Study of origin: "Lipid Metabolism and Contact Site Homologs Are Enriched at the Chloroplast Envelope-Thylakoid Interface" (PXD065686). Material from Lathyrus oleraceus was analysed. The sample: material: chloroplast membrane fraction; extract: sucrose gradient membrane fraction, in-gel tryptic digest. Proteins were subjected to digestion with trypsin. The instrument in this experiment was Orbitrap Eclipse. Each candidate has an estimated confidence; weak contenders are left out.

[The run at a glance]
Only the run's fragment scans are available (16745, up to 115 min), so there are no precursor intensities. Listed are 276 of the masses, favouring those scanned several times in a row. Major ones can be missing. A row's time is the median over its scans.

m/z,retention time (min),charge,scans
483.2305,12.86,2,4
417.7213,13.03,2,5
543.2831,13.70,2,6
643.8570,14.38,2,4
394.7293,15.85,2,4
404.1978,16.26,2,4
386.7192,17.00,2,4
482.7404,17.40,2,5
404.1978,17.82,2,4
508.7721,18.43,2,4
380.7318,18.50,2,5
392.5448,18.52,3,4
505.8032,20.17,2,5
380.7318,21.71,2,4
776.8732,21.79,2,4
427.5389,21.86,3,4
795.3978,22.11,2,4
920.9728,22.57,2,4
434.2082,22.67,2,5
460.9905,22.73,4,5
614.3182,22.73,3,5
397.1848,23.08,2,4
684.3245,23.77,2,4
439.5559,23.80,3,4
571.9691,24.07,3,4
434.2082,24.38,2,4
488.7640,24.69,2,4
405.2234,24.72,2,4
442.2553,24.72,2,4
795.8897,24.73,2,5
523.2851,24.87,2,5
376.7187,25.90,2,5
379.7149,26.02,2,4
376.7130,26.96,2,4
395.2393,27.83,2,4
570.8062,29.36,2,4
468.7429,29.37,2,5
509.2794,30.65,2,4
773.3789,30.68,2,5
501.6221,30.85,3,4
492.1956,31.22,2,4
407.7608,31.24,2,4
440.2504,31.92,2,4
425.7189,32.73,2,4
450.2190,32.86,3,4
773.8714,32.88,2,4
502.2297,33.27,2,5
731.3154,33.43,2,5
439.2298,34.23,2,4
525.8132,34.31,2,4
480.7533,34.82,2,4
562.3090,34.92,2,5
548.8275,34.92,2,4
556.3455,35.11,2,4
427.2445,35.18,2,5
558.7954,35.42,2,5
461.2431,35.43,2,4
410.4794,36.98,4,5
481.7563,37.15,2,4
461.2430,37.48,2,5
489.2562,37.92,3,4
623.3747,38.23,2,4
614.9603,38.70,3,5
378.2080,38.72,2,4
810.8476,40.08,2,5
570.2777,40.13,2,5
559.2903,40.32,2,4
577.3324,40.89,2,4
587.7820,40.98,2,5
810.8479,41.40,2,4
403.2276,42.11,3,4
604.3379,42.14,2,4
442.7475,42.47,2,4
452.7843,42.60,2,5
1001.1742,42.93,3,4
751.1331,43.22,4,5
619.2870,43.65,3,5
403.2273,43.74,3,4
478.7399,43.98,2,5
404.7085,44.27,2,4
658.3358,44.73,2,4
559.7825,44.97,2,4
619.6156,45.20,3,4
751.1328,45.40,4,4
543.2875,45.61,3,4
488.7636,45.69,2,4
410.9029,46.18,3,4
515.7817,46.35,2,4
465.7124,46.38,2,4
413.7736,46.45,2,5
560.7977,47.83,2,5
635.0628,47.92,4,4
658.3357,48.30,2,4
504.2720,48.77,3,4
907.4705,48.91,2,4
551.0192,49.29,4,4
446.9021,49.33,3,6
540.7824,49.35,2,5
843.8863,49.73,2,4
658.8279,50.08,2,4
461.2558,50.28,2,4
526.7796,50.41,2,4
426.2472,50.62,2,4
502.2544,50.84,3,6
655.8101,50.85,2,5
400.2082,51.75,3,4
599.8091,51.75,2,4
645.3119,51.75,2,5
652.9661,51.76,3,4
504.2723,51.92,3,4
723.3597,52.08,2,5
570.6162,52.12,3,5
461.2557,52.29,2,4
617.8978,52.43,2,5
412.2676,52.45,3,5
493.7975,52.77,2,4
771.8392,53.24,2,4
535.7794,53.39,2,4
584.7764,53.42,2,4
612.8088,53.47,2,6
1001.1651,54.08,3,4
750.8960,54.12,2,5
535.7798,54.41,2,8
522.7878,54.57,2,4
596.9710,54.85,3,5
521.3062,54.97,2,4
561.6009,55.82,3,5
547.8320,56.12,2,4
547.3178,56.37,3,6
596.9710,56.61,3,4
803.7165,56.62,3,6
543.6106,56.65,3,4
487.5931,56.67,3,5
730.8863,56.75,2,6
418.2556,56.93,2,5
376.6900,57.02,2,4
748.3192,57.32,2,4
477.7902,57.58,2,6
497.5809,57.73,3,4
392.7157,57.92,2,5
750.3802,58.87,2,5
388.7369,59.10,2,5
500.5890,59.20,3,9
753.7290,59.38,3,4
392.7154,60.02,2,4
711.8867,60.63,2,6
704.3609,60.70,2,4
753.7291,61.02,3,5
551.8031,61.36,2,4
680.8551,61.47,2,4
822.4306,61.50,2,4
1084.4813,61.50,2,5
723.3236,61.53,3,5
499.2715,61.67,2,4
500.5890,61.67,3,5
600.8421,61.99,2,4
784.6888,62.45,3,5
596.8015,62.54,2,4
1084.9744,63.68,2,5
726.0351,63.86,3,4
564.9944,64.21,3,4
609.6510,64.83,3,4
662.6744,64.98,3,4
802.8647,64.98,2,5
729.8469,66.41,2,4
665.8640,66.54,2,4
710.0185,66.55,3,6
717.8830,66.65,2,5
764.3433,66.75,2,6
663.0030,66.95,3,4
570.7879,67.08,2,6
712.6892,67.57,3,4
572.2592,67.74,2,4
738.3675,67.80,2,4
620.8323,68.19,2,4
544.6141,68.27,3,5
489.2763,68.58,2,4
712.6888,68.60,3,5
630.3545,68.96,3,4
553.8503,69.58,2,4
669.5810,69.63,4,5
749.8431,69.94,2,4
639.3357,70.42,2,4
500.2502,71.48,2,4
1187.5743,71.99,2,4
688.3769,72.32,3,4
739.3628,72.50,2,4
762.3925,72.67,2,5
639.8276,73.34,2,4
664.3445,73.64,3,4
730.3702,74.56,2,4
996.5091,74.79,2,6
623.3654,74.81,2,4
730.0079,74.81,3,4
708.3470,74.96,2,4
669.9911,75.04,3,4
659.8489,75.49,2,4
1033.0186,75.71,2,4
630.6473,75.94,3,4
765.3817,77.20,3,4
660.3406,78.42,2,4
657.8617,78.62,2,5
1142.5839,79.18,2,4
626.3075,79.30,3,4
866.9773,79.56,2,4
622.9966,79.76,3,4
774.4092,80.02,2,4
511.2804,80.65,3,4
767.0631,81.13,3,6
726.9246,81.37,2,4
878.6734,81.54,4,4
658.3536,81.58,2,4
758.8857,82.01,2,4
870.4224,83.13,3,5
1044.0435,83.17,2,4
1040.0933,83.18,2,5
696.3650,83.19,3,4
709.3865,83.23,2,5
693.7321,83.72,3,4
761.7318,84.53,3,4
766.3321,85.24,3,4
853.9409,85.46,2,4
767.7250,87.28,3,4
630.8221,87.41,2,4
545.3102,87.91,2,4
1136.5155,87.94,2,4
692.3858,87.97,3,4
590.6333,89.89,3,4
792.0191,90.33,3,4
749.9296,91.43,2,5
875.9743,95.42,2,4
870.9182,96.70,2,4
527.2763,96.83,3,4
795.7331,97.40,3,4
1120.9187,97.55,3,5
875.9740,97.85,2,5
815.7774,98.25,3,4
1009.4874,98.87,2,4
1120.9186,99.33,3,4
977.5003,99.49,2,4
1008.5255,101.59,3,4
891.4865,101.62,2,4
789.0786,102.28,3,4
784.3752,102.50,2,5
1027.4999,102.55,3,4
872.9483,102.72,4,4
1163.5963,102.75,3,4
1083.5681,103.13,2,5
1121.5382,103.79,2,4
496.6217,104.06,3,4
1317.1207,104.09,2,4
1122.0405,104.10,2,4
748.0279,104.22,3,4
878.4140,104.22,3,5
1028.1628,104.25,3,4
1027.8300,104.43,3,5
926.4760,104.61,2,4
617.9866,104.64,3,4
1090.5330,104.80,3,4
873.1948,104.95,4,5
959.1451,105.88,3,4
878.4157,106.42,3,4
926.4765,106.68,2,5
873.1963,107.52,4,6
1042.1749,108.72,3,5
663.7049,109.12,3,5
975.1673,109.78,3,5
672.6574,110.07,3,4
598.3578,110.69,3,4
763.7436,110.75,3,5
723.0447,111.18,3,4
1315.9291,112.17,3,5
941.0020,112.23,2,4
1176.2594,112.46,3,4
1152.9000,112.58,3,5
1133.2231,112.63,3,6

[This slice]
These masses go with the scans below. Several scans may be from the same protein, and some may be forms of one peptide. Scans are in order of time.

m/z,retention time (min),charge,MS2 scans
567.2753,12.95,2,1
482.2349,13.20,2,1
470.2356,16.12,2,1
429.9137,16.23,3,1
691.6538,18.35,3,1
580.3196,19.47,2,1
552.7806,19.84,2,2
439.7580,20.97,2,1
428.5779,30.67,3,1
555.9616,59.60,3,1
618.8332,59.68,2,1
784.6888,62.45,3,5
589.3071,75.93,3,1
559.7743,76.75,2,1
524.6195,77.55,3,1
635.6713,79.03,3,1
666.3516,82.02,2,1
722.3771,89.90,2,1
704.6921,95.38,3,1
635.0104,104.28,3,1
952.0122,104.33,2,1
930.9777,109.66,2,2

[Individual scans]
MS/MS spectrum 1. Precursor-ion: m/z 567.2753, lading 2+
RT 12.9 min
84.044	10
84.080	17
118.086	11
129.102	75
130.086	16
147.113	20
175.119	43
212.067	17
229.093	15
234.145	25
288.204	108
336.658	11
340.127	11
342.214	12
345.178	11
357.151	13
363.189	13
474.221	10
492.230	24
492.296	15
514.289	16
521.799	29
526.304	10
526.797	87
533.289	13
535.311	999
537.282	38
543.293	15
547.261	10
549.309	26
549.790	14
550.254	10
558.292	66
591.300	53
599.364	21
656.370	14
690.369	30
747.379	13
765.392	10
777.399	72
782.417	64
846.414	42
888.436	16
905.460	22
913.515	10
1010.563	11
Fragment annotation: y1 +K at 147.113 | y2 +S at 234.145 | y3 +E at 363.189 | y4 +E at 492.230 | y5 +V at 591.300 | y6 +V at 690.369 | y7 +S at 777.399 | y8 +Q at 905.460 | b2 +NN at 229.093 | b3 +Q at 357.151 | y1-H2O at 129.102 | y1-NH3 at 130.086 | y3-H2O at 345.178 | y4-H2O at 474.221 | y8-NH3 at 888.436 | b2-NH3 at 212.067 | b3-NH3 at 340.127 | imm(E-H2O) at 84.044 | imm(K-NH3) at 84.080
Best match: NNQSVVEESK (prob. 99%)

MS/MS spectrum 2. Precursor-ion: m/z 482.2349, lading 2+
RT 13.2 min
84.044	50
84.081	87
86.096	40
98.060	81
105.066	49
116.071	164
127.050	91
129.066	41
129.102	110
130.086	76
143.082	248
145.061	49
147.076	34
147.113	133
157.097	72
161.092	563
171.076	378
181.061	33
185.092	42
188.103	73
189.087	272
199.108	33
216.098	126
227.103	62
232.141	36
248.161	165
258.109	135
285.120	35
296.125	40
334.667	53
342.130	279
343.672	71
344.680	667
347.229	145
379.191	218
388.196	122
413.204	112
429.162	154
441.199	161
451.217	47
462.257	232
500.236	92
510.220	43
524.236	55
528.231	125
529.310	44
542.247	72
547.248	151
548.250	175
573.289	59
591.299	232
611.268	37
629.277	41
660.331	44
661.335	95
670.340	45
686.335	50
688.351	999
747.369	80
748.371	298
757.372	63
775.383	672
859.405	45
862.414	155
Fragment annotation: y1 +K at 147.113 | y2 +T at 248.161 | y3 +V at 347.229 | y4 +D at 462.257 | y5 +E at 591.299 | y6 +P at 688.351 | y6^2+ at 344.680 | y7 +S at 775.383 | y7^2+ at 388.196 | y8 +S at 862.414 | b2 +TS at 189.087 | y1-H2O at 129.102 | y1-NH3 at 130.086 | y5-H2O at 573.289 | y6-H2O at 670.340 | y7-H2O at 757.372 | y7-H2O^2+ at 379.191 | b2-H2O at 171.076 | b3-H2O at 258.109 | a2 at 161.092 | internal SP-CO at 157.097 | internal SP at 185.092 | internal PE-CO at 199.108 | internal PE at 227.103 | internal PED at 342.130 | internal SPED at 429.162 | internal PEDV at 441.199 | internal PEDVT at 542.247 | imm(E-H2O) at 84.044 | imm(K-NH3) at 84.081
Best match: TSSPEDVTK (prob. 99%)

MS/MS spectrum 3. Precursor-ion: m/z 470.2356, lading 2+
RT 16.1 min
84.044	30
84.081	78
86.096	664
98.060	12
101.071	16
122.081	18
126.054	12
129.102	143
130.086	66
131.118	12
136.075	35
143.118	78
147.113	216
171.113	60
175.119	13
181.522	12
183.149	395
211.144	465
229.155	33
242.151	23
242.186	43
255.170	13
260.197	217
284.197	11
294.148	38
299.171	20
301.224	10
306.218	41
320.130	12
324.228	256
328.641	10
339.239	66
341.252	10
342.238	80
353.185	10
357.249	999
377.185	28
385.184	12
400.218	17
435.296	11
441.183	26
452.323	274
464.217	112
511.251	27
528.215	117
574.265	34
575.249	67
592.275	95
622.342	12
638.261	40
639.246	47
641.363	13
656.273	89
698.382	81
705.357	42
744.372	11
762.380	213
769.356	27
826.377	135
Fragment annotation: y1 +K at 147.113 | y2 +M[+15.9949] at 294.148 | y3 +M[+15.9949] at 441.183 | y4 +S at 528.215 | y5 +Q at 656.273 | y5^2+ at 328.641 | y6 +I at 769.356 | y6^2+ at 385.184 | y7 +G at 826.377 | b2 +IG at 171.113 | b3 +I at 284.197 | y1-H2O at 129.102 | y1-NH3 at 130.086 | y3-CH4SO at 377.185 | y4-CH4SO at 464.217 | y5-CH4SO at 592.275 | y5-H2O at 638.261 | y5-NH3 at 639.246 | y5-NH3^2+ at 320.130 | y6-CH4SO at 705.357 | y6-CH4SO^2+ at 353.185 | y7-CH4SO at 762.380 | a2 at 143.118 | internal GIQ at 299.171 | imm(Q-NH3) at 84.044 | imm(K-NH3) at 84.081 | imm(L/I) at 86.096 | imm(Q) at 101.071
Best match: IGIQSM[+15.9949]M[+15.9949]K (prob. 99%)

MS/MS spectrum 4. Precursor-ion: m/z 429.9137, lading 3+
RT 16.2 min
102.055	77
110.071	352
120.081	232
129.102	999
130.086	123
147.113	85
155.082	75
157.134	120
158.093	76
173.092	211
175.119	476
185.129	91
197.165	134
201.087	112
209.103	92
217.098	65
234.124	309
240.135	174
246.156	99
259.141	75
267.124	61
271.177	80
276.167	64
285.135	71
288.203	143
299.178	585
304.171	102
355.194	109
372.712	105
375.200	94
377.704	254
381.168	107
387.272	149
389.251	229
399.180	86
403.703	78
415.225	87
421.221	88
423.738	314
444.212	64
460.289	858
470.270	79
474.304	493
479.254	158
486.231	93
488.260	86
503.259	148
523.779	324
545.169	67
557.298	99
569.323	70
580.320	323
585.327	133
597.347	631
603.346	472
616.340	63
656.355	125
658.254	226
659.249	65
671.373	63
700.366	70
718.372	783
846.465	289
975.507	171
Fragment annotation: y1 +R at 175.119 | y2 +L at 288.203 | y3 +V at 387.272 | y4 +S at 474.304 | y5 +E at 603.346 | y6 +D at 718.372 | y7 +K at 846.465 | y7^2+ at 423.738 | y8 +E at 975.507 | y8^2+ at 488.260 | y9^2+ +A at 523.779 | y10^2+ +L at 580.320 | y1-NH3 at 158.093 | y2-NH3 at 271.177 | y6-H2O at 700.366 | y7-NH3^2+ at 415.225 | y8-H2O^2+ at 479.254 | internal AEKD at 444.212 | imm(E) at 102.055
Best match: KLAEKDESVLR (prob. 99%)

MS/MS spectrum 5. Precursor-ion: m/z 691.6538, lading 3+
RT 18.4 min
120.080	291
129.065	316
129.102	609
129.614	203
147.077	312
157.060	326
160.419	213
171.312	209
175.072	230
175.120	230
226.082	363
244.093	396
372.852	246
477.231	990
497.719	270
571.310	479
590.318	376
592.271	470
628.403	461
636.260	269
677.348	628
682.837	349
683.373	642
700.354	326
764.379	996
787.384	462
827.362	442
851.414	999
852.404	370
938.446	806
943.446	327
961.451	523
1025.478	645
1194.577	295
Fragment annotation: y4 at 477.231 | y5 +L at 590.318 | y6 +S at 677.348 | y7 +S at 764.379 | y8 +S at 851.414 | y9 +S at 938.446 | y10 +S at 1025.478 | b5 at 571.310 | b6 +E at 700.354 | b7 +S at 787.384 | b9 +SS at 961.451 | y1-H2O at 129.102 | b9-H2O at 943.446 | internal SS-CO at 147.077 | internal SS-H2O at 157.060 | internal SS at 175.072 | internal NE-H2O at 226.082 | internal NE at 244.093
Best match: KVDVEESSSSSSSSSLSNEK (prob. 99%)

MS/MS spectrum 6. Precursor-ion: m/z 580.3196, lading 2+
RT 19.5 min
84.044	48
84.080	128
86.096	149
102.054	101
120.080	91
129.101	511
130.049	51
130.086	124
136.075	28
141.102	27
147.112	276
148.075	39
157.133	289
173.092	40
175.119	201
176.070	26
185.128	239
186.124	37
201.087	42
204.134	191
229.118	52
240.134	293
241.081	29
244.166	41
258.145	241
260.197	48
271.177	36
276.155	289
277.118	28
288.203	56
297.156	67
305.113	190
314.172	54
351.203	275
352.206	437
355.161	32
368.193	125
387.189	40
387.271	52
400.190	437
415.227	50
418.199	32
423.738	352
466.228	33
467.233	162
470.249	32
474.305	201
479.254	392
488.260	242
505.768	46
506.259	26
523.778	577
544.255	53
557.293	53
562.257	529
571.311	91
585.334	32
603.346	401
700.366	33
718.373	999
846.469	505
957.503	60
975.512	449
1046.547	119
Compared with scan 4, the neutral mass is about 128.09 Da lighter. Shared peaks include that scan's y4, y5, y6, y7, y7^2+, y8, y8^2+ and y9^2+.
Fragment annotation: y1 +R at 175.119 | y2 +L at 288.203 | y3 +V at 387.271 | y4 +S at 474.305 | y5 +E at 603.346 | y6 +D at 718.373 | y7 +K at 846.469 | y7^2+ at 423.738 | y8 +E at 975.512 | y8^2+ at 488.260 | y9 +A at 1046.547 | y9^2+ at 523.778 | b2 +LA at 185.128 | b3 +E at 314.172 | b5 +KD at 557.293 | b7^2+ +ES at 387.189 | y2-NH3 at 271.177 | y5-H2O at 585.334 | y6-H2O at 700.366 | y7-NH3^2+ at 415.227 | y8-H2O at 957.503 | y8-H2O^2+ at 479.254 | a2 at 157.133 | p-H2O^2+ at 571.311 | internal AE-CO at 173.092 | internal AE at 201.087 | internal EK-H2O at 240.134 | internal EK at 258.145 | imm(E-H2O) at 84.044 | imm(K-NH3) at 84.080 | imm(L/I) at 86.096 | imm(E) at 102.054
Best match: LAEKDESVLR (prob. 99%)

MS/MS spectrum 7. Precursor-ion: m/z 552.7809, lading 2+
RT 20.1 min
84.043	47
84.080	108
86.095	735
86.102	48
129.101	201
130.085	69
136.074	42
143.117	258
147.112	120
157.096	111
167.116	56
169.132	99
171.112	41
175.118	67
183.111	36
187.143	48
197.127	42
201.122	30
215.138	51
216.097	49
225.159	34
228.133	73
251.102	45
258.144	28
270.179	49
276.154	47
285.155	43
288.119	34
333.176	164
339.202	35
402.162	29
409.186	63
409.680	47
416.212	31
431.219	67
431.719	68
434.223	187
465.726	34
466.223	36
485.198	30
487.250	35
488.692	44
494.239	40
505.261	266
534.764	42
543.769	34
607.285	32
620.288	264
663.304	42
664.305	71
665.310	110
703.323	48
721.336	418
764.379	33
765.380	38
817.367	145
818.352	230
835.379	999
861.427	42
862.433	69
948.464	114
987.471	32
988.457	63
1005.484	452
Fragment annotation: y1 +K at 147.112 | y2 +E at 276.154 | y3 +G at 333.176 | y4 +T at 434.223 | y5 +A at 505.261 | y6 +D at 620.288 | y7 +T at 721.336 | y8 +N at 835.379 | y9 +I at 948.464 | y10 +G at 1005.484 | b2 +VG at 157.096 | b3 +I at 270.179 | y1-NH3 at 130.085 | y2-H2O at 258.144 | y4-H2O at 416.212 | y5-H2O at 487.250 | y7-H2O at 703.323 | y8-H2O at 817.367 | y8-NH3 at 818.352 | y8-H2O^2+ at 409.186 | y8-NH3^2+ at 409.680 | y9-H2O^2+ at 465.726 | y9-NH3^2+ at 466.223 | y10-H2O at 987.471 | y10-NH3 at 988.457 | y10-H2O^2+ at 494.239 | a2 at 129.101 | p-H2O^2+ at 543.769 | internal GI-CO at 143.117 | internal GI at 171.112 | internal NT at 216.097 | internal IN at 228.133 | internal GIN at 285.155 | internal TDA at 288.119 | internal NTDA at 402.162 | imm(E-H2O) at 84.043 | imm(K-NH3) at 84.080 | imm(L/I) at 86.095
Best match: VGINTDATGEK (prob. 99%)

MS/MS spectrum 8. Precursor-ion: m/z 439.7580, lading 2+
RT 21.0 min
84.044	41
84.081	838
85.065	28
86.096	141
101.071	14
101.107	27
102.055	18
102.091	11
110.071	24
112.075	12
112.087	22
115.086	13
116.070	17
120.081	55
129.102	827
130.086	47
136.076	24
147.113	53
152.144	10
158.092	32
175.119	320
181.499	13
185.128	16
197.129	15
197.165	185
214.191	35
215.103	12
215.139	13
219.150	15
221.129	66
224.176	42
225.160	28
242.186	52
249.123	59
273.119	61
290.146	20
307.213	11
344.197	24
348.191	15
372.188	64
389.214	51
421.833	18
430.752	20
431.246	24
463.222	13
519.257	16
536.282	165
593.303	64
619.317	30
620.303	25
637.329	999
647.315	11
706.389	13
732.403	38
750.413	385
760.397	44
Fragment annotation: y1 +R at 175.119 | y2 +D at 290.146 | y3 +V at 389.214 | y4 +F at 536.282 | y5 +T at 637.329 | y6 +I at 750.413 | b2 +KI at 242.186 | y1-NH3 at 158.092 | y2-NH3 at 273.119 | y3-NH3 at 372.188 | y4-NH3 at 519.257 | y5-H2O at 619.317 | y5-NH3 at 620.303 | y6-H2O at 732.403 | b2-H2O at 224.176 | b2-NH3 at 225.160 | a1 at 101.107 | a2 at 214.191 | p-H2O^2+ at 430.752 | p-NH3^2+ at 431.246 | internal IT-H2O at 197.129 | internal VD at 215.103 | internal IT at 215.139 | internal TF-CO at 221.129 | internal TF at 249.123 | internal TFV at 348.191 | internal TFVD at 463.222 | imm(K-NH3) at 84.081 | imm(L/I) at 86.096 | imm(R-NH3) at 112.087 | imm(F) at 120.081
Best match: KITFVDR (prob. 99%)

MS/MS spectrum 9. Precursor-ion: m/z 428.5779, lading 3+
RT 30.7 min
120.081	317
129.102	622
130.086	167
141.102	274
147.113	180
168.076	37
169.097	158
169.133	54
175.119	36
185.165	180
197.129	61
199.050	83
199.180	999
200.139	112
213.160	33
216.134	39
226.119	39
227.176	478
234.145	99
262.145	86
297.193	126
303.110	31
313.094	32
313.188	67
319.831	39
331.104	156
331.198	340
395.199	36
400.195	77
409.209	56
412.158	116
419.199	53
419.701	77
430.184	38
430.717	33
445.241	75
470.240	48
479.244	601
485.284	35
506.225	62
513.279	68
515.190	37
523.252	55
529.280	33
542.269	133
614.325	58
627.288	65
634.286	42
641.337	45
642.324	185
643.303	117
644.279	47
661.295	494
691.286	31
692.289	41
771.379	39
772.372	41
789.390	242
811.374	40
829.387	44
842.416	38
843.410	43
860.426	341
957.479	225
Fragment annotation: y1 +K at 147.113 | y7 at 860.426 | y7^2+ at 430.717 | y8 +P at 957.479 | y8^2+ at 479.244 | y8^3+ at 319.831 | b2 +IL at 227.176 | y1-H2O at 129.102 | y1-NH3 at 130.086 | y7-H2O at 842.416 | y8-H2O^2+ at 470.240 | a2 at 199.180 | internal VP-CO at 169.133 | internal LV-CO at 185.165 | internal VP at 197.129 | internal LV at 213.160 | imm(F) at 120.081
Best match: ILVPDFHQSVK picked at isotope +1 (prob. 65%)

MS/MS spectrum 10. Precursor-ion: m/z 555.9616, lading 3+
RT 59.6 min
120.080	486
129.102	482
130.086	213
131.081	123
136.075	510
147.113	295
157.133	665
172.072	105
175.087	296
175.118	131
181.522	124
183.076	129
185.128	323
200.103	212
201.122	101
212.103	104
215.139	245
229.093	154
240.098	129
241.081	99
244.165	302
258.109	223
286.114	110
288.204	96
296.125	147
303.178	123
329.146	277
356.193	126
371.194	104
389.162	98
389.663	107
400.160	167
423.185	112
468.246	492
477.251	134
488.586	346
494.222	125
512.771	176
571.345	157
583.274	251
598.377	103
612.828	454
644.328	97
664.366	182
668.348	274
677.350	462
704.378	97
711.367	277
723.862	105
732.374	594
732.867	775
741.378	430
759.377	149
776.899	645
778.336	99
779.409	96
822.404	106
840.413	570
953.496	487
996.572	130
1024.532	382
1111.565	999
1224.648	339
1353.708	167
Fragment annotation: y1 +K at 147.113 | y4 +TGY at 468.246 | y5 +D at 583.274 | y6 +K at 711.367 | y7 +E at 840.413 | y8 +L at 953.496 | y8^2+ at 477.251 | y9 +A at 1024.532 | y9^2+ at 512.771 | y10 +S at 1111.565 | y11 +I at 1224.648 | y11^2+ at 612.828 | y12^2+ +E at 677.350 | y13^2+ +Q at 741.378 | y14^2+ +A at 776.899 | b2 +LA at 185.128 | y1-H2O at 129.102 | y1-NH3 at 130.086 | y7-H2O at 822.404 | y12-H2O^2+ at 668.348 | y13-H2O^2+ at 732.374 | y13-NH3^2+ at 732.867 | a2 at 157.133 | internal AQ at 200.103 | internal IS at 201.122 | internal QE-H2O at 240.098 | internal QE at 258.109 | internal AQE at 329.146 | internal QEI at 371.194 | imm(Y) at 136.075
Best match: LAQEISALEKDTGYK (prob. 99%)

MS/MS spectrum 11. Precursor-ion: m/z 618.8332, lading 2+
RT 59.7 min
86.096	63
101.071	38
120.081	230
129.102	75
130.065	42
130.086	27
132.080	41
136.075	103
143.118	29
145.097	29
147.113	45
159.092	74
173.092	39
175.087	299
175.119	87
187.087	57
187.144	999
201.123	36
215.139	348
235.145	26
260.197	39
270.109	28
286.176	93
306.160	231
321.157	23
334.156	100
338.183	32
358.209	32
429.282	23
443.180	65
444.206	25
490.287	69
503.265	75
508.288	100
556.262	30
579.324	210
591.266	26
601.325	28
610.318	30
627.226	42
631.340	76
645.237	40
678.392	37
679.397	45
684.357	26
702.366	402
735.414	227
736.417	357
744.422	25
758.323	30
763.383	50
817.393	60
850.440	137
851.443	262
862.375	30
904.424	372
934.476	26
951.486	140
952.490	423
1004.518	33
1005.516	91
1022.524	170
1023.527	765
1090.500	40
Fragment annotation: y1 +R at 175.119 | y2 +Y at 338.183 | y4 +GL at 508.288 | y5 +A at 579.324 | y6 +V at 678.392 | y7 +G at 735.414 | y8 +D at 850.440 | y9 +T at 951.486 | y10 +A at 1022.524 | b2 +TL at 215.139 | b3 +A at 286.176 | y2-NH3 at 321.157 | y10-H2O at 1004.518 | a2 at 187.144 | p-NH3^2+ at 610.318 | imm(L/I) at 86.096 | imm(Y) at 136.075
Best match: TLATDGVAGLYR (prob. 99%)

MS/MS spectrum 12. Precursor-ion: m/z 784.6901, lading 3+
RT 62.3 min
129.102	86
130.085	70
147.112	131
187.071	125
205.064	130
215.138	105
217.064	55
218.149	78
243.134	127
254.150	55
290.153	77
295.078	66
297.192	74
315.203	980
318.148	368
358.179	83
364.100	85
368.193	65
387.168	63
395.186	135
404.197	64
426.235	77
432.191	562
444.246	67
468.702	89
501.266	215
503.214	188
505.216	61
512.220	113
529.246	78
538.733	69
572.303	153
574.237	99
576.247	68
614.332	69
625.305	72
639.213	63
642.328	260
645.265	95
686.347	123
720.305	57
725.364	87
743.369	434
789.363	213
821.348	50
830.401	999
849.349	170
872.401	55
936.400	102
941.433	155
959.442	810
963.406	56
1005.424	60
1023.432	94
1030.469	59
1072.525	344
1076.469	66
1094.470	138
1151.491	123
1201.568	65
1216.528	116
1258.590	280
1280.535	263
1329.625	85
Fragment annotation: -
Best match: not identified

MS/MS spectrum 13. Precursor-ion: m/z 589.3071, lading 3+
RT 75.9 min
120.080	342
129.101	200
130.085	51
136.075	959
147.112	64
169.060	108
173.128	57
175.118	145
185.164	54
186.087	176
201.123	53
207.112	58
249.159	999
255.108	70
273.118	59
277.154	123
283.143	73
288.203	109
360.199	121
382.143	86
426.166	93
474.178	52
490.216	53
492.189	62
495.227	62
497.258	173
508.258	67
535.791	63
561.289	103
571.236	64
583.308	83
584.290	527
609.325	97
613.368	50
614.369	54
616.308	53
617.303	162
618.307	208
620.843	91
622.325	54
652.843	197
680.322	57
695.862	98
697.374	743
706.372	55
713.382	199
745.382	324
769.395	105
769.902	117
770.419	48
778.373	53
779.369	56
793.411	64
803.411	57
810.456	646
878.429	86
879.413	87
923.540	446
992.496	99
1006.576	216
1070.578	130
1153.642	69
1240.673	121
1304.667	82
Fragment annotation: y1 +R at 175.118 | y3 +AN at 360.199 | y4 +H at 497.258 | y5 +S at 584.290 | y6 +L at 697.374 | y7 +I at 810.456 | y8 +I at 923.540 | y9 +M[+15.9949] at 1070.578 | y9^2+ at 535.791 | y10^2+ +F at 609.325 | y11 +S at 1304.667 | y11^2+ at 652.843 | y13^2+ +GQ at 745.382 | b2 +YI at 277.154 | y9-CH4SO at 1006.576 | y10-CH4SO at 1153.642 | y11-CH4SO at 1240.673 | y11-CH4SO^2+ at 620.843 | y13-CH4SO^2+ at 713.382 | y14-NH3^2+ at 793.411 | b7-CH4SO at 779.369 | a2 at 249.159 | p-H2O^3+ at 583.308 | internal LS-CO at 173.128 | internal GQ at 186.087 | internal LS at 201.123 | internal GQS-H2O at 255.108 | internal GQS at 273.118 | internal SFM[+15.9949] at 382.143 | internal SFM[+15.9949]I at 495.227 | imm(F) at 120.080 | imm(Y) at 136.075
Best match: YIGQSFM[+15.9949]IILSHANR (prob. 99%)

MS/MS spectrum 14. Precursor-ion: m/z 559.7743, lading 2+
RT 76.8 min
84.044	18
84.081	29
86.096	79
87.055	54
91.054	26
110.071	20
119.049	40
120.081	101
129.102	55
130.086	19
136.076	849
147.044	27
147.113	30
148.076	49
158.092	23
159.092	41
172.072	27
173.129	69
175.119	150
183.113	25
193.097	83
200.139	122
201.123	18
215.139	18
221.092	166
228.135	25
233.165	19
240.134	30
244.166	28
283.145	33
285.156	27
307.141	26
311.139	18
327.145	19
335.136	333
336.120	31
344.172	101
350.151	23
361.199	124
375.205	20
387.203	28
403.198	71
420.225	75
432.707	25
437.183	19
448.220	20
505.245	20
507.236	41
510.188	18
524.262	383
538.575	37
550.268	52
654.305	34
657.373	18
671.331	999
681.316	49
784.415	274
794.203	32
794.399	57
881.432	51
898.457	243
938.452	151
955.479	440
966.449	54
Fragment annotation: y1 +R at 175.119 | y2 +W at 361.199 | y3 +Y at 524.262 | y4 +F at 671.331 | y5 +I at 784.415 | y6 +N at 898.457 | y7 +G at 955.479 | b2 +YG at 221.092 | b3 +N at 335.136 | b4 +I at 448.220 | y1-NH3 at 158.092 | y2-NH3 at 344.172 | y3-NH3 at 507.236 | y4-NH3 at 654.305 | y6-NH3 at 881.432 | y7-NH3 at 938.452 | a2 at 193.097 | a3 at 307.141 | a4 at 420.225 | internal GN at 172.072 | internal NI-CO at 200.139 | internal NI at 228.135 | internal FY-CO at 283.145 | internal GNI at 285.156 | internal FY at 311.139 | internal YW at 350.151 | internal NIF at 375.205 | imm(L/I) at 86.096 | imm(N) at 87.055 | imm(F) at 120.081 | imm(Y) at 136.076 | imm(W) at 159.092
Best match: YGNIFYWR (prob. 99%)

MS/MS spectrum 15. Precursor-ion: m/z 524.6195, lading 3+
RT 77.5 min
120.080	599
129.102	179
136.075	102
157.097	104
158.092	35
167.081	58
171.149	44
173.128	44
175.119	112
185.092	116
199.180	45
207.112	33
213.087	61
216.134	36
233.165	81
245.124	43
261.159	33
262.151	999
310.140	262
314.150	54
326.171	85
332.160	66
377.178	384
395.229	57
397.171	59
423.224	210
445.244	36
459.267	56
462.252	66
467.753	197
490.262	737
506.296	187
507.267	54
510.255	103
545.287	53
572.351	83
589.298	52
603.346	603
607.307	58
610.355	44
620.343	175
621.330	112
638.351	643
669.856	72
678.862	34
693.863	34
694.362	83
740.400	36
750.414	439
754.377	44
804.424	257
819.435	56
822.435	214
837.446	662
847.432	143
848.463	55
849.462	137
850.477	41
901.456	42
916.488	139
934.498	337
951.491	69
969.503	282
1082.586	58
Fragment annotation: y1 +R at 175.119 | y2 +S at 262.151 | y3 +D at 377.178 | y4 +L at 490.262 | y5 +L at 603.346 | y6 +F at 750.414 | y7 +S at 837.446 | y8 +P at 934.498 | y8^2+ at 467.753 | y12^2+ at 678.862 | b2 +KS at 216.134 | b3^2+ +P at 157.097 | b6 +PDL at 638.351 | b8 +PS at 822.435 | b9 +F at 969.503 | b10 +L at 1082.586 | y1-NH3 at 158.092 | y2-NH3 at 245.124 | y7-H2O at 819.435 | y8-H2O at 916.488 | y12-H2O^2+ at 669.856 | b6-H2O at 620.343 | b6-NH3 at 621.330 | b8-H2O at 804.424 | b9-H2O at 951.491 | a6 at 610.355 | internal SP-H2O at 167.081 | internal SP at 185.092 | internal PD at 213.087 | internal FL-CO at 233.165 | internal FL at 261.159 | internal PPD at 310.140 | internal PSF-H2O at 314.150 | internal PDL at 326.171 | internal PSF at 332.160 | internal SPPD at 397.171 | internal PPDL at 423.224 | internal LPSF at 445.244 | internal PDLPS at 510.255 | internal PPDLPS at 607.307 | imm(F) at 120.080
Best match: KSPPDLPSFLLDSR (prob. 99%)

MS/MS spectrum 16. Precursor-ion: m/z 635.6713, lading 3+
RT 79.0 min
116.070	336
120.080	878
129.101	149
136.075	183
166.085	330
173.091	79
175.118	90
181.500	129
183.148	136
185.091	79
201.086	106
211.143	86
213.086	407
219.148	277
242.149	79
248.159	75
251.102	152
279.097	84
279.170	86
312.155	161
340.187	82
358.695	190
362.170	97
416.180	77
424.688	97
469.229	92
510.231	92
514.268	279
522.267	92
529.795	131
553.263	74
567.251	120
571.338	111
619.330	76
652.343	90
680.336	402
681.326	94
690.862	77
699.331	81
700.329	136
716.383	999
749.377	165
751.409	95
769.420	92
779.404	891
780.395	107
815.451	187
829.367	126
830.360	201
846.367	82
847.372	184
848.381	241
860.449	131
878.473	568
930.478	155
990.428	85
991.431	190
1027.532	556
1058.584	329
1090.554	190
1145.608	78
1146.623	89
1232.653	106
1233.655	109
Fragment annotation: y2 +TK at 248.159 | y5 +LEE at 619.330 | y6 +P at 716.383 | y6^2+ at 358.695 | y7 +V at 815.451 | y8 +D at 930.478 | y9 +P at 1027.532 | y9^2+ at 514.268 | b5 at 510.231 | b6 +G at 567.251 | b7 +L at 680.336 | b8 +V at 779.404 | b9 +V at 878.473 | b11 +PD at 1090.554 | y1-H2O at 129.101 | y2-NH3^2+ at 116.070 | a7 at 652.343 | a8 at 751.409 | internal PL-CO at 183.148 | internal PD-CO at 185.091 | internal PL at 211.143 | internal PD at 213.086 | internal VPD at 312.155 | internal PLE at 340.187 | internal PLEE at 469.229
Best match: DTGVHGLVVPDVPLEETK (prob. 99%)

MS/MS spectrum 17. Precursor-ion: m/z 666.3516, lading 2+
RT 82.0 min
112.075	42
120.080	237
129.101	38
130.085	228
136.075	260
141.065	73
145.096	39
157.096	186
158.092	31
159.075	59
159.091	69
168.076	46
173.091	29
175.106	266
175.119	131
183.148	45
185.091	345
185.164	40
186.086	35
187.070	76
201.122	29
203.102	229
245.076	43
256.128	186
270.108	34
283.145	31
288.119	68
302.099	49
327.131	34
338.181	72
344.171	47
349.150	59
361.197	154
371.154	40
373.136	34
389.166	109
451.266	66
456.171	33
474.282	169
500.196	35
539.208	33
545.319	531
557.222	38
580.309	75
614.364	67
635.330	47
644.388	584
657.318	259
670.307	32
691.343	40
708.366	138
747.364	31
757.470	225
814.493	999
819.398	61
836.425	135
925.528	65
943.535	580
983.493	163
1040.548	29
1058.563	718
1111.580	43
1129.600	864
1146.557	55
Fragment annotation: y1 +R at 175.119 | y2 +W at 361.197 | y3 +L at 474.282 | y4 +A at 545.319 | y5 +V at 644.388 | y6 +L at 757.470 | y7 +G at 814.493 | y8 +E at 943.535 | y9 +D at 1058.563 | y10 +A at 1129.600 | b2 +TT at 203.102 | b4 +AD at 389.166 | y1-NH3 at 158.092 | y2-NH3 at 344.171 | y8-H2O at 925.528 | y9-H2O at 1040.548 | y10-H2O at 1111.580 | b2-H2O at 185.091 | b3-H2O at 256.128 | b4-H2O at 371.154 | b5-H2O at 500.196 | b6-H2O at 557.222 | b7-H2O at 670.307 | a2 at 175.106 | internal TA-CO at 145.096 | internal AD-CO at 159.075 | internal TA at 173.091 | internal AD at 187.070 | internal DE at 245.076 | internal TAD-H2O at 270.108 | internal TAD at 288.119 | internal DEG at 302.099 | internal ADEG at 373.136 | imm(W) at 159.091
Best match: TTADEGLVALWR (prob. 99%)

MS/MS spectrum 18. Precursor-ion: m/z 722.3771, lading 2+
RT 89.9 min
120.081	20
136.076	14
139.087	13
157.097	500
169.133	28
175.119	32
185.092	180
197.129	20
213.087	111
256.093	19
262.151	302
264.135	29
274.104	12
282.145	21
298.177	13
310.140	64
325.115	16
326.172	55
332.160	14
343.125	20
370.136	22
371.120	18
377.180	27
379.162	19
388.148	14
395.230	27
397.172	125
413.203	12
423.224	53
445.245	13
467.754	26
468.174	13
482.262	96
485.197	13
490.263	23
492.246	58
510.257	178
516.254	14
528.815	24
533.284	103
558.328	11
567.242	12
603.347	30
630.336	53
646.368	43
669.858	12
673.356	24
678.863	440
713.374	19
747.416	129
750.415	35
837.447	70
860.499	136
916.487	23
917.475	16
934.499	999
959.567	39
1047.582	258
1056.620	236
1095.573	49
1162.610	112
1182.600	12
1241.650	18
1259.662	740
Compared with scan 15, this peptide measures about 128.10 Da lighter. The peaks in common include scan 15's y3, y4, y5, y6, y7, y8, y8^2+ and y12^2+. Shifted by that mass: that scan's b6 to 510.257 (b5 here).
Fragment annotation: y1 +R at 175.119 | y2 +S at 262.151 | y3 +D at 377.180 | y4 +L at 490.263 | y5 +L at 603.347 | y6 +F at 750.415 | y7 +S at 837.447 | y8 +P at 934.499 | y8^2+ at 467.754 | y9 +L at 1047.582 | y10 +D at 1162.610 | y11 +P at 1259.662 | y11^2+ at 630.336 | y12^2+ +P at 678.863 | b2 +SP at 185.092 | b3 +P at 282.145 | b4 +D at 397.172 | b5 +L at 510.257 | b11 at 1182.600 | y8-H2O at 916.487 | y8-NH3 at 917.475 | y11-H2O at 1241.650 | y12-H2O^2+ at 669.858 | b3-H2O at 264.135 | b4-H2O at 379.162 | b5-H2O at 492.246 | a2 at 157.097 | a5 at 482.262 | p-H2O^2+ at 713.374 | internal PD at 213.087 | internal LPS at 298.177 | internal PPD at 310.140 | internal PDL at 326.172 | internal PSF at 332.160 | internal DLPS at 413.203 | internal PPDL at 423.224 | internal LPSF at 445.245 | internal PSFLL at 558.328 | internal PSFLLD at 673.356 | imm(F) at 120.081
Best match: SPPDLPSFLLDSR (prob. 99%)

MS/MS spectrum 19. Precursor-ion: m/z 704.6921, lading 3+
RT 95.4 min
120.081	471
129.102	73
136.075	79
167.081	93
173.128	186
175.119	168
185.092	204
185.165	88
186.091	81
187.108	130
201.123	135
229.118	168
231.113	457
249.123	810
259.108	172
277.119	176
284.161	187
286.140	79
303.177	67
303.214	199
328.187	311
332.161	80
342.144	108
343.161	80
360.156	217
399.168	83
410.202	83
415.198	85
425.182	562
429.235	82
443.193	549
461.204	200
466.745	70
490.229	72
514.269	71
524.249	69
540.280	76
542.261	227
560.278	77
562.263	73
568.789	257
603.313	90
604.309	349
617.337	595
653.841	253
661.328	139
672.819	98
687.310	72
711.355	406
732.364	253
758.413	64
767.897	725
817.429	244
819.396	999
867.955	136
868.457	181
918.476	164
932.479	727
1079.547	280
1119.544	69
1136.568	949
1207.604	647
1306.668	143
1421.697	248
Fragment annotation: y1 +R at 175.119 | y2 +K at 303.214 | y5 +GQE at 617.337 | y6 +D at 732.364 | y7 +S at 819.396 | y7^2+ at 410.202 | y8 +L at 932.479 | y8^2+ at 466.745 | y9 +F at 1079.547 | y9^2+ at 540.280 | y10 +G at 1136.568 | y10^2+ at 568.789 | y11 +A at 1207.604 | y11^2+ at 604.309 | y12 +V at 1306.668 | y12^2+ at 653.841 | y13 +D at 1421.697 | y13^2+ at 711.355 | y14^2+ +I at 767.897 | y15^2+ +V at 817.429 | y16^2+ +T at 867.955 | y17^2+ +T at 918.476 | b2 +EF at 277.119 | y10-NH3 at 1119.544 | b2-H2O at 259.108 | b3-H2O at 360.156 | b4-H2O at 461.204 | a2 at 249.123 | internal TV-CO at 173.128 | internal TV at 201.123 | internal ID at 229.118 | internal DVA at 286.140 | internal VID at 328.187 | internal DVAG at 343.161 | internal TVID at 429.235 | imm(F) at 120.081 | y16^2+ isotope at 868.457
Best match: EFTTVIDVAGFLSDGQEKR (prob. 99%)

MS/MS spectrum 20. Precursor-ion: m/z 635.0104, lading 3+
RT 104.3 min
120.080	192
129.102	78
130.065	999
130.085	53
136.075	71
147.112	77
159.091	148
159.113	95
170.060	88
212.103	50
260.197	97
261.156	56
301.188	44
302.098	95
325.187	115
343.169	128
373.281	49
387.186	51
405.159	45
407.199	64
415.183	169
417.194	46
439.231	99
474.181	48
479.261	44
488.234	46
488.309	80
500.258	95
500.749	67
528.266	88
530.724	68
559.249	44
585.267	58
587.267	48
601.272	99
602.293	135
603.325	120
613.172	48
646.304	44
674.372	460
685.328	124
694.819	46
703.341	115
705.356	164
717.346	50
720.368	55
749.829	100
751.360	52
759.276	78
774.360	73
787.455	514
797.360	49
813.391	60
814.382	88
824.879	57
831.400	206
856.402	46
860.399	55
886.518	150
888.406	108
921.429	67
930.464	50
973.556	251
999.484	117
Fragment annotation: y1 +K at 147.112 | y2 +L at 260.197 | y3 +I at 373.281 | y4 +D at 488.309 | y6 +AD at 674.372 | y7 +L at 787.455 | y8 +V at 886.518 | y9 +S at 973.556 | b2 +NP at 212.103 | b3 +L at 325.187 | b4 +N at 439.231 | b5 +Y at 602.293 | b6 +T at 703.341 | b7 +Q at 831.400 | b8 +V at 930.464 | y1-H2O at 129.102 | y1-NH3 at 130.085 | b5-NH3 at 585.267 | b6-H2O at 685.328 | b7-H2O at 813.391 | b9-H2O at 999.484 | internal ADD at 302.098 | internal LADD at 415.183 | imm(Y) at 136.075
Best match: NPLNYTQVSVLADDILK (prob. 99%)

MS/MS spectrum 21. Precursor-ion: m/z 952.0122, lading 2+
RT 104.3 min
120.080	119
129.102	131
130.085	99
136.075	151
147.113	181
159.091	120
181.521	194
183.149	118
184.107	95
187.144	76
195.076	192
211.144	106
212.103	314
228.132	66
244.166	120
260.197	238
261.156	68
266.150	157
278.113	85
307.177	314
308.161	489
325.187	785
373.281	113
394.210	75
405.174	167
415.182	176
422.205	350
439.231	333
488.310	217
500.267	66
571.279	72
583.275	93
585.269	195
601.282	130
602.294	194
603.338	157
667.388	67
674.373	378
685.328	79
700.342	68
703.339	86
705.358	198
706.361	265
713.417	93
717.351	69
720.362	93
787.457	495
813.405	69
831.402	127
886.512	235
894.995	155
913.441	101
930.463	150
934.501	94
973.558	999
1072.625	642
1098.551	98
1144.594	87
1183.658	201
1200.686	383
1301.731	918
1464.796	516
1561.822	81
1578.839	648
Same neutral mass as scan 20, at another charge and at about the same time. Shared peaks include scan 20's b8, y1, y2, y3, y4, y6, y7 and y9.
Fragment annotation: y1 +K at 147.113 | y2 +L at 260.197 | y3 +I at 373.281 | y4 +D at 488.310 | y5 +D at 603.338 | y6 +A at 674.373 | y7 +L at 787.457 | y9 +SV at 973.558 | y10 +V at 1072.625 | y11 +Q at 1200.686 | y12 +T at 1301.731 | y13 +Y at 1464.796 | y14 +N at 1578.839 | y16^2+ +PL at 894.995 | b2 +NP at 212.103 | b3 +L at 325.187 | b4 +N at 439.231 | b5 +Y at 602.294 | b6 +T at 703.339 | b7 +Q at 831.402 | b8 +V at 930.463 | y1-H2O at 129.102 | y1-NH3 at 130.085 | y11-NH3 at 1183.658 | y14-NH3 at 1561.822 | b2-NH3 at 195.076 | b3-H2O at 307.177 | b3-NH3 at 308.161 | b4-NH3 at 422.205 | b5-NH3 at 585.269 | b6-H2O at 685.328 | b8-NH3 at 913.441 | b10-H2O at 1098.551 | a2 at 184.107 | internal PL-CO at 183.149 | internal PL at 211.144 | internal NY at 278.113 | internal LADD at 415.182 | imm(Y) at 136.075
Best match: NPLNYTQVSVLADDILK (prob. 99%)

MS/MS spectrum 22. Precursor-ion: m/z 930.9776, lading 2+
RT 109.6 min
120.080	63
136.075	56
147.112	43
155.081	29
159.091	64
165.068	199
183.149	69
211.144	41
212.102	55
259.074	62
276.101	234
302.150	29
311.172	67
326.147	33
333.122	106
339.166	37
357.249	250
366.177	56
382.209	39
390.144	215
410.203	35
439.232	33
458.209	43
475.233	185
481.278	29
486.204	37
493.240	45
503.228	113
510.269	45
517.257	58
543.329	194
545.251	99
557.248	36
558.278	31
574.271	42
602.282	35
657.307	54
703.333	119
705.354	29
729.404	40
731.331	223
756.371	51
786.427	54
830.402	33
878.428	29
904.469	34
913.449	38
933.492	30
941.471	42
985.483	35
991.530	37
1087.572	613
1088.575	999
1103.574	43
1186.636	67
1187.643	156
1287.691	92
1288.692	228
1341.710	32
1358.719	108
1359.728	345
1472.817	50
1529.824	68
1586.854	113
Fragment annotation: y1 +K at 147.112 | y3 +PI at 357.249 | y4 +W at 543.329 | y5 +W at 729.404 | y6 +G at 786.427 | y7 +F at 933.492 | y9 +PG at 1087.572 | y10 +V at 1186.636 | y11 +T at 1287.691 | y12 +A at 1358.719 | b2 +M[+15.9949]Q at 276.101 | b3 +G at 333.122 | b4 +G at 390.144 | b5 +I at 503.228 | b6 +A at 574.271 | y12-NH3 at 1341.710 | b2-CH4SO at 212.102 | b2-NH3 at 259.074 | b4-CH4SO at 326.147 | b5-CH4SO at 439.232 | b5-NH3 at 486.204 | b6-CH4SO at 510.269 | b7-H2O at 657.307 | b8-H2O at 756.371 | a5 at 475.233 | internal PGF at 302.150 | internal PGFGW at 545.251 | internal PGFGWW at 731.331 | imm(F) at 120.080 | imm(W) at 159.091
Best match: M[+15.9949]QGGIATVPGFGWWPIK (prob. 99%)

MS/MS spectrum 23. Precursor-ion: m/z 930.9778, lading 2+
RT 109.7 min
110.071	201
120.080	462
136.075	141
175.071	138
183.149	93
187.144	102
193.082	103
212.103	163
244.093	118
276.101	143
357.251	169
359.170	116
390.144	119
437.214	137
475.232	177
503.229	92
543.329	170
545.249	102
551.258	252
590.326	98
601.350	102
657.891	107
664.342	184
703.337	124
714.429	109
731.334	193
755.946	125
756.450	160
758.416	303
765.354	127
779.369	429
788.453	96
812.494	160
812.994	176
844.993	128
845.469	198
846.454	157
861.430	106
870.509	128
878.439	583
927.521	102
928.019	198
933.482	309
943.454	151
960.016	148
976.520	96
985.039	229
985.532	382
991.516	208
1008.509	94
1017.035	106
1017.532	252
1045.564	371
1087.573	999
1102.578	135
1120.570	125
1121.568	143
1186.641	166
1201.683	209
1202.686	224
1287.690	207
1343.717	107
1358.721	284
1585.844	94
Same precursor as scan 22 and at about the same time. Recurring here: that scan's b4, b5, y3, y4, y9, y10, y11 and y12.
Fragment annotation: y3 +PIK at 357.251 | y4 +W at 543.329 | y9 at 1087.573 | y10 +V at 1186.641 | y11 +T at 1287.690 | y12 +A at 1358.721 | y15 +GGI at 1585.844 | b2 +M[+15.9949]Q at 276.101 | b4 +GG at 390.144 | b5 +I at 503.229 | b2-CH4SO at 212.103 | a5 at 475.232 | internal PGFG at 359.170 | internal PGFGW at 545.249 | internal PGFGWW at 731.334 | imm(F) at 120.080
Best match: M[+15.9949]QGGIATVPGFGWWPIK (prob. 99%)

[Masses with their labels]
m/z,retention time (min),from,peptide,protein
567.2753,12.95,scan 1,NNQSVVEESK,Uncharacterized protein (A0A9D5B080)
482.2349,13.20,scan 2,TSSPEDVTK,DUF1279 domain-containing protein (A0A9D4VSM0)
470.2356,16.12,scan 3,IGIQSM[+15.9949]M[+15.9949]K,NAD(P)-binding domain-containing protein (A0A9D5AXM8)
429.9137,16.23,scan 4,KLAEKDESVLR,NAD(P)-binding domain-containing protein (A0A9D5AXM8)
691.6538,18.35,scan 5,KVDVEESSSSSSSSSLSNEK,Uncharacterized protein (A0A9D5B080)
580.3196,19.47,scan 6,LAEKDESVLR,NAD(P)-binding domain-containing protein (A0A9D5AXM8)
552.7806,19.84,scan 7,VGINTDATGEK,DUF1279 domain-containing protein (A0A9D4VSM0)
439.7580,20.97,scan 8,KITFVDR,NAD(P)-binding domain-containing protein (A0A9D5AXM8)
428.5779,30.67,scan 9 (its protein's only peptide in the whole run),ILVPDFHQSVK picked at isotope +1 (uncertain),"3-ketoacyl-CoA synthase (A0A9D4W0P5), if the peptide is right (rests on one peptide)"
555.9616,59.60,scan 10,LAQEISALEKDTGYK,TPM domain-containing protein (A0A9D5A330)
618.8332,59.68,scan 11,TLATDGVAGLYR,ADP/ATP translocase (A0A9D5AIV8)
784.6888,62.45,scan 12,unlabelled,-
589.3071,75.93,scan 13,YIGQSFM[+15.9949]IILSHANR,4Fe-4S ferredoxin-type domain-containing protein (A0A9D4XNU4)
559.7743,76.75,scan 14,YGNIFYWR,TPM domain-containing protein (A0A9D5A330)
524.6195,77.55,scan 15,KSPPDLPSFLLDSR,ATP-dependent Clp protease proteolytic subunit (A0A9D5AAQ2)
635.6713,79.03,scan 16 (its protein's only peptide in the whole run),DTGVHGLVVPDVPLEETK,CTPxI (A0A9D4XQU6) (rests on one peptide)
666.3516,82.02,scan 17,TTADEGLVALWR,ADP/ATP translocase (A0A9D5AIV8)
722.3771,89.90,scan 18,SPPDLPSFLLDSR,ATP-dependent Clp protease proteolytic subunit (A0A9D5AAQ2)
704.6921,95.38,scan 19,EFTTVIDVAGFLSDGQEKR,TPM domain-containing protein (A0A9D5A330)
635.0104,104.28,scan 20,NPLNYTQVSVLADDILK,"ATP synthase subunit gamma, mitochondrial (A0A9D4X9X4)"
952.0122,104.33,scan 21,NPLNYTQVSVLADDILK,"ATP synthase subunit gamma, mitochondrial (A0A9D4X9X4)"
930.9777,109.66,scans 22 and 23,M[+15.9949]QGGIATVPGFGWWPIK,Uncharacterized protein (A0A9D4ZUT4)

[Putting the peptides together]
- Scans 1 and 5: 2 peptides of Uncharacterized protein (KIW84_033681, A0A9D5B080). These scans cover residues 74-93 and 150-159 of its 161 residues.
- Scans 2 and 7: 2 peptides of DUF1279 domain-containing protein (KIW84_074367, A0A9D4VSM0). These scans cover residues 56-64 and 136-146 of its 187 residues.
- Scans 3, 4, 6 and 8: 4 peptides of NAD(P)-binding domain-containing protein (KIW84_045781, A0A9D5AXM8). These scans cover residues 51-57, 200-207 and 212-222 of its 305 residues.
- Scans 10, 14 and 19: 3 peptides of TPM domain-containing protein (KIW84_061990, A0A9D5A330). These scans cover residues 107-140 and 203-210 of its 242 residues.
- Scans 11 and 17: 2 peptides of ADP/ATP translocase (KIW84_055775, A0A9D5AIV8). These scans cover residues 134-145 and 238-249 of its 380 residues.
- Scans 15 and 18: 2 peptides of ATP-dependent Clp protease proteolytic subunit (KIW84_065795, A0A9D5AAQ2). These scans cover residues 147-160 of its 368 residues.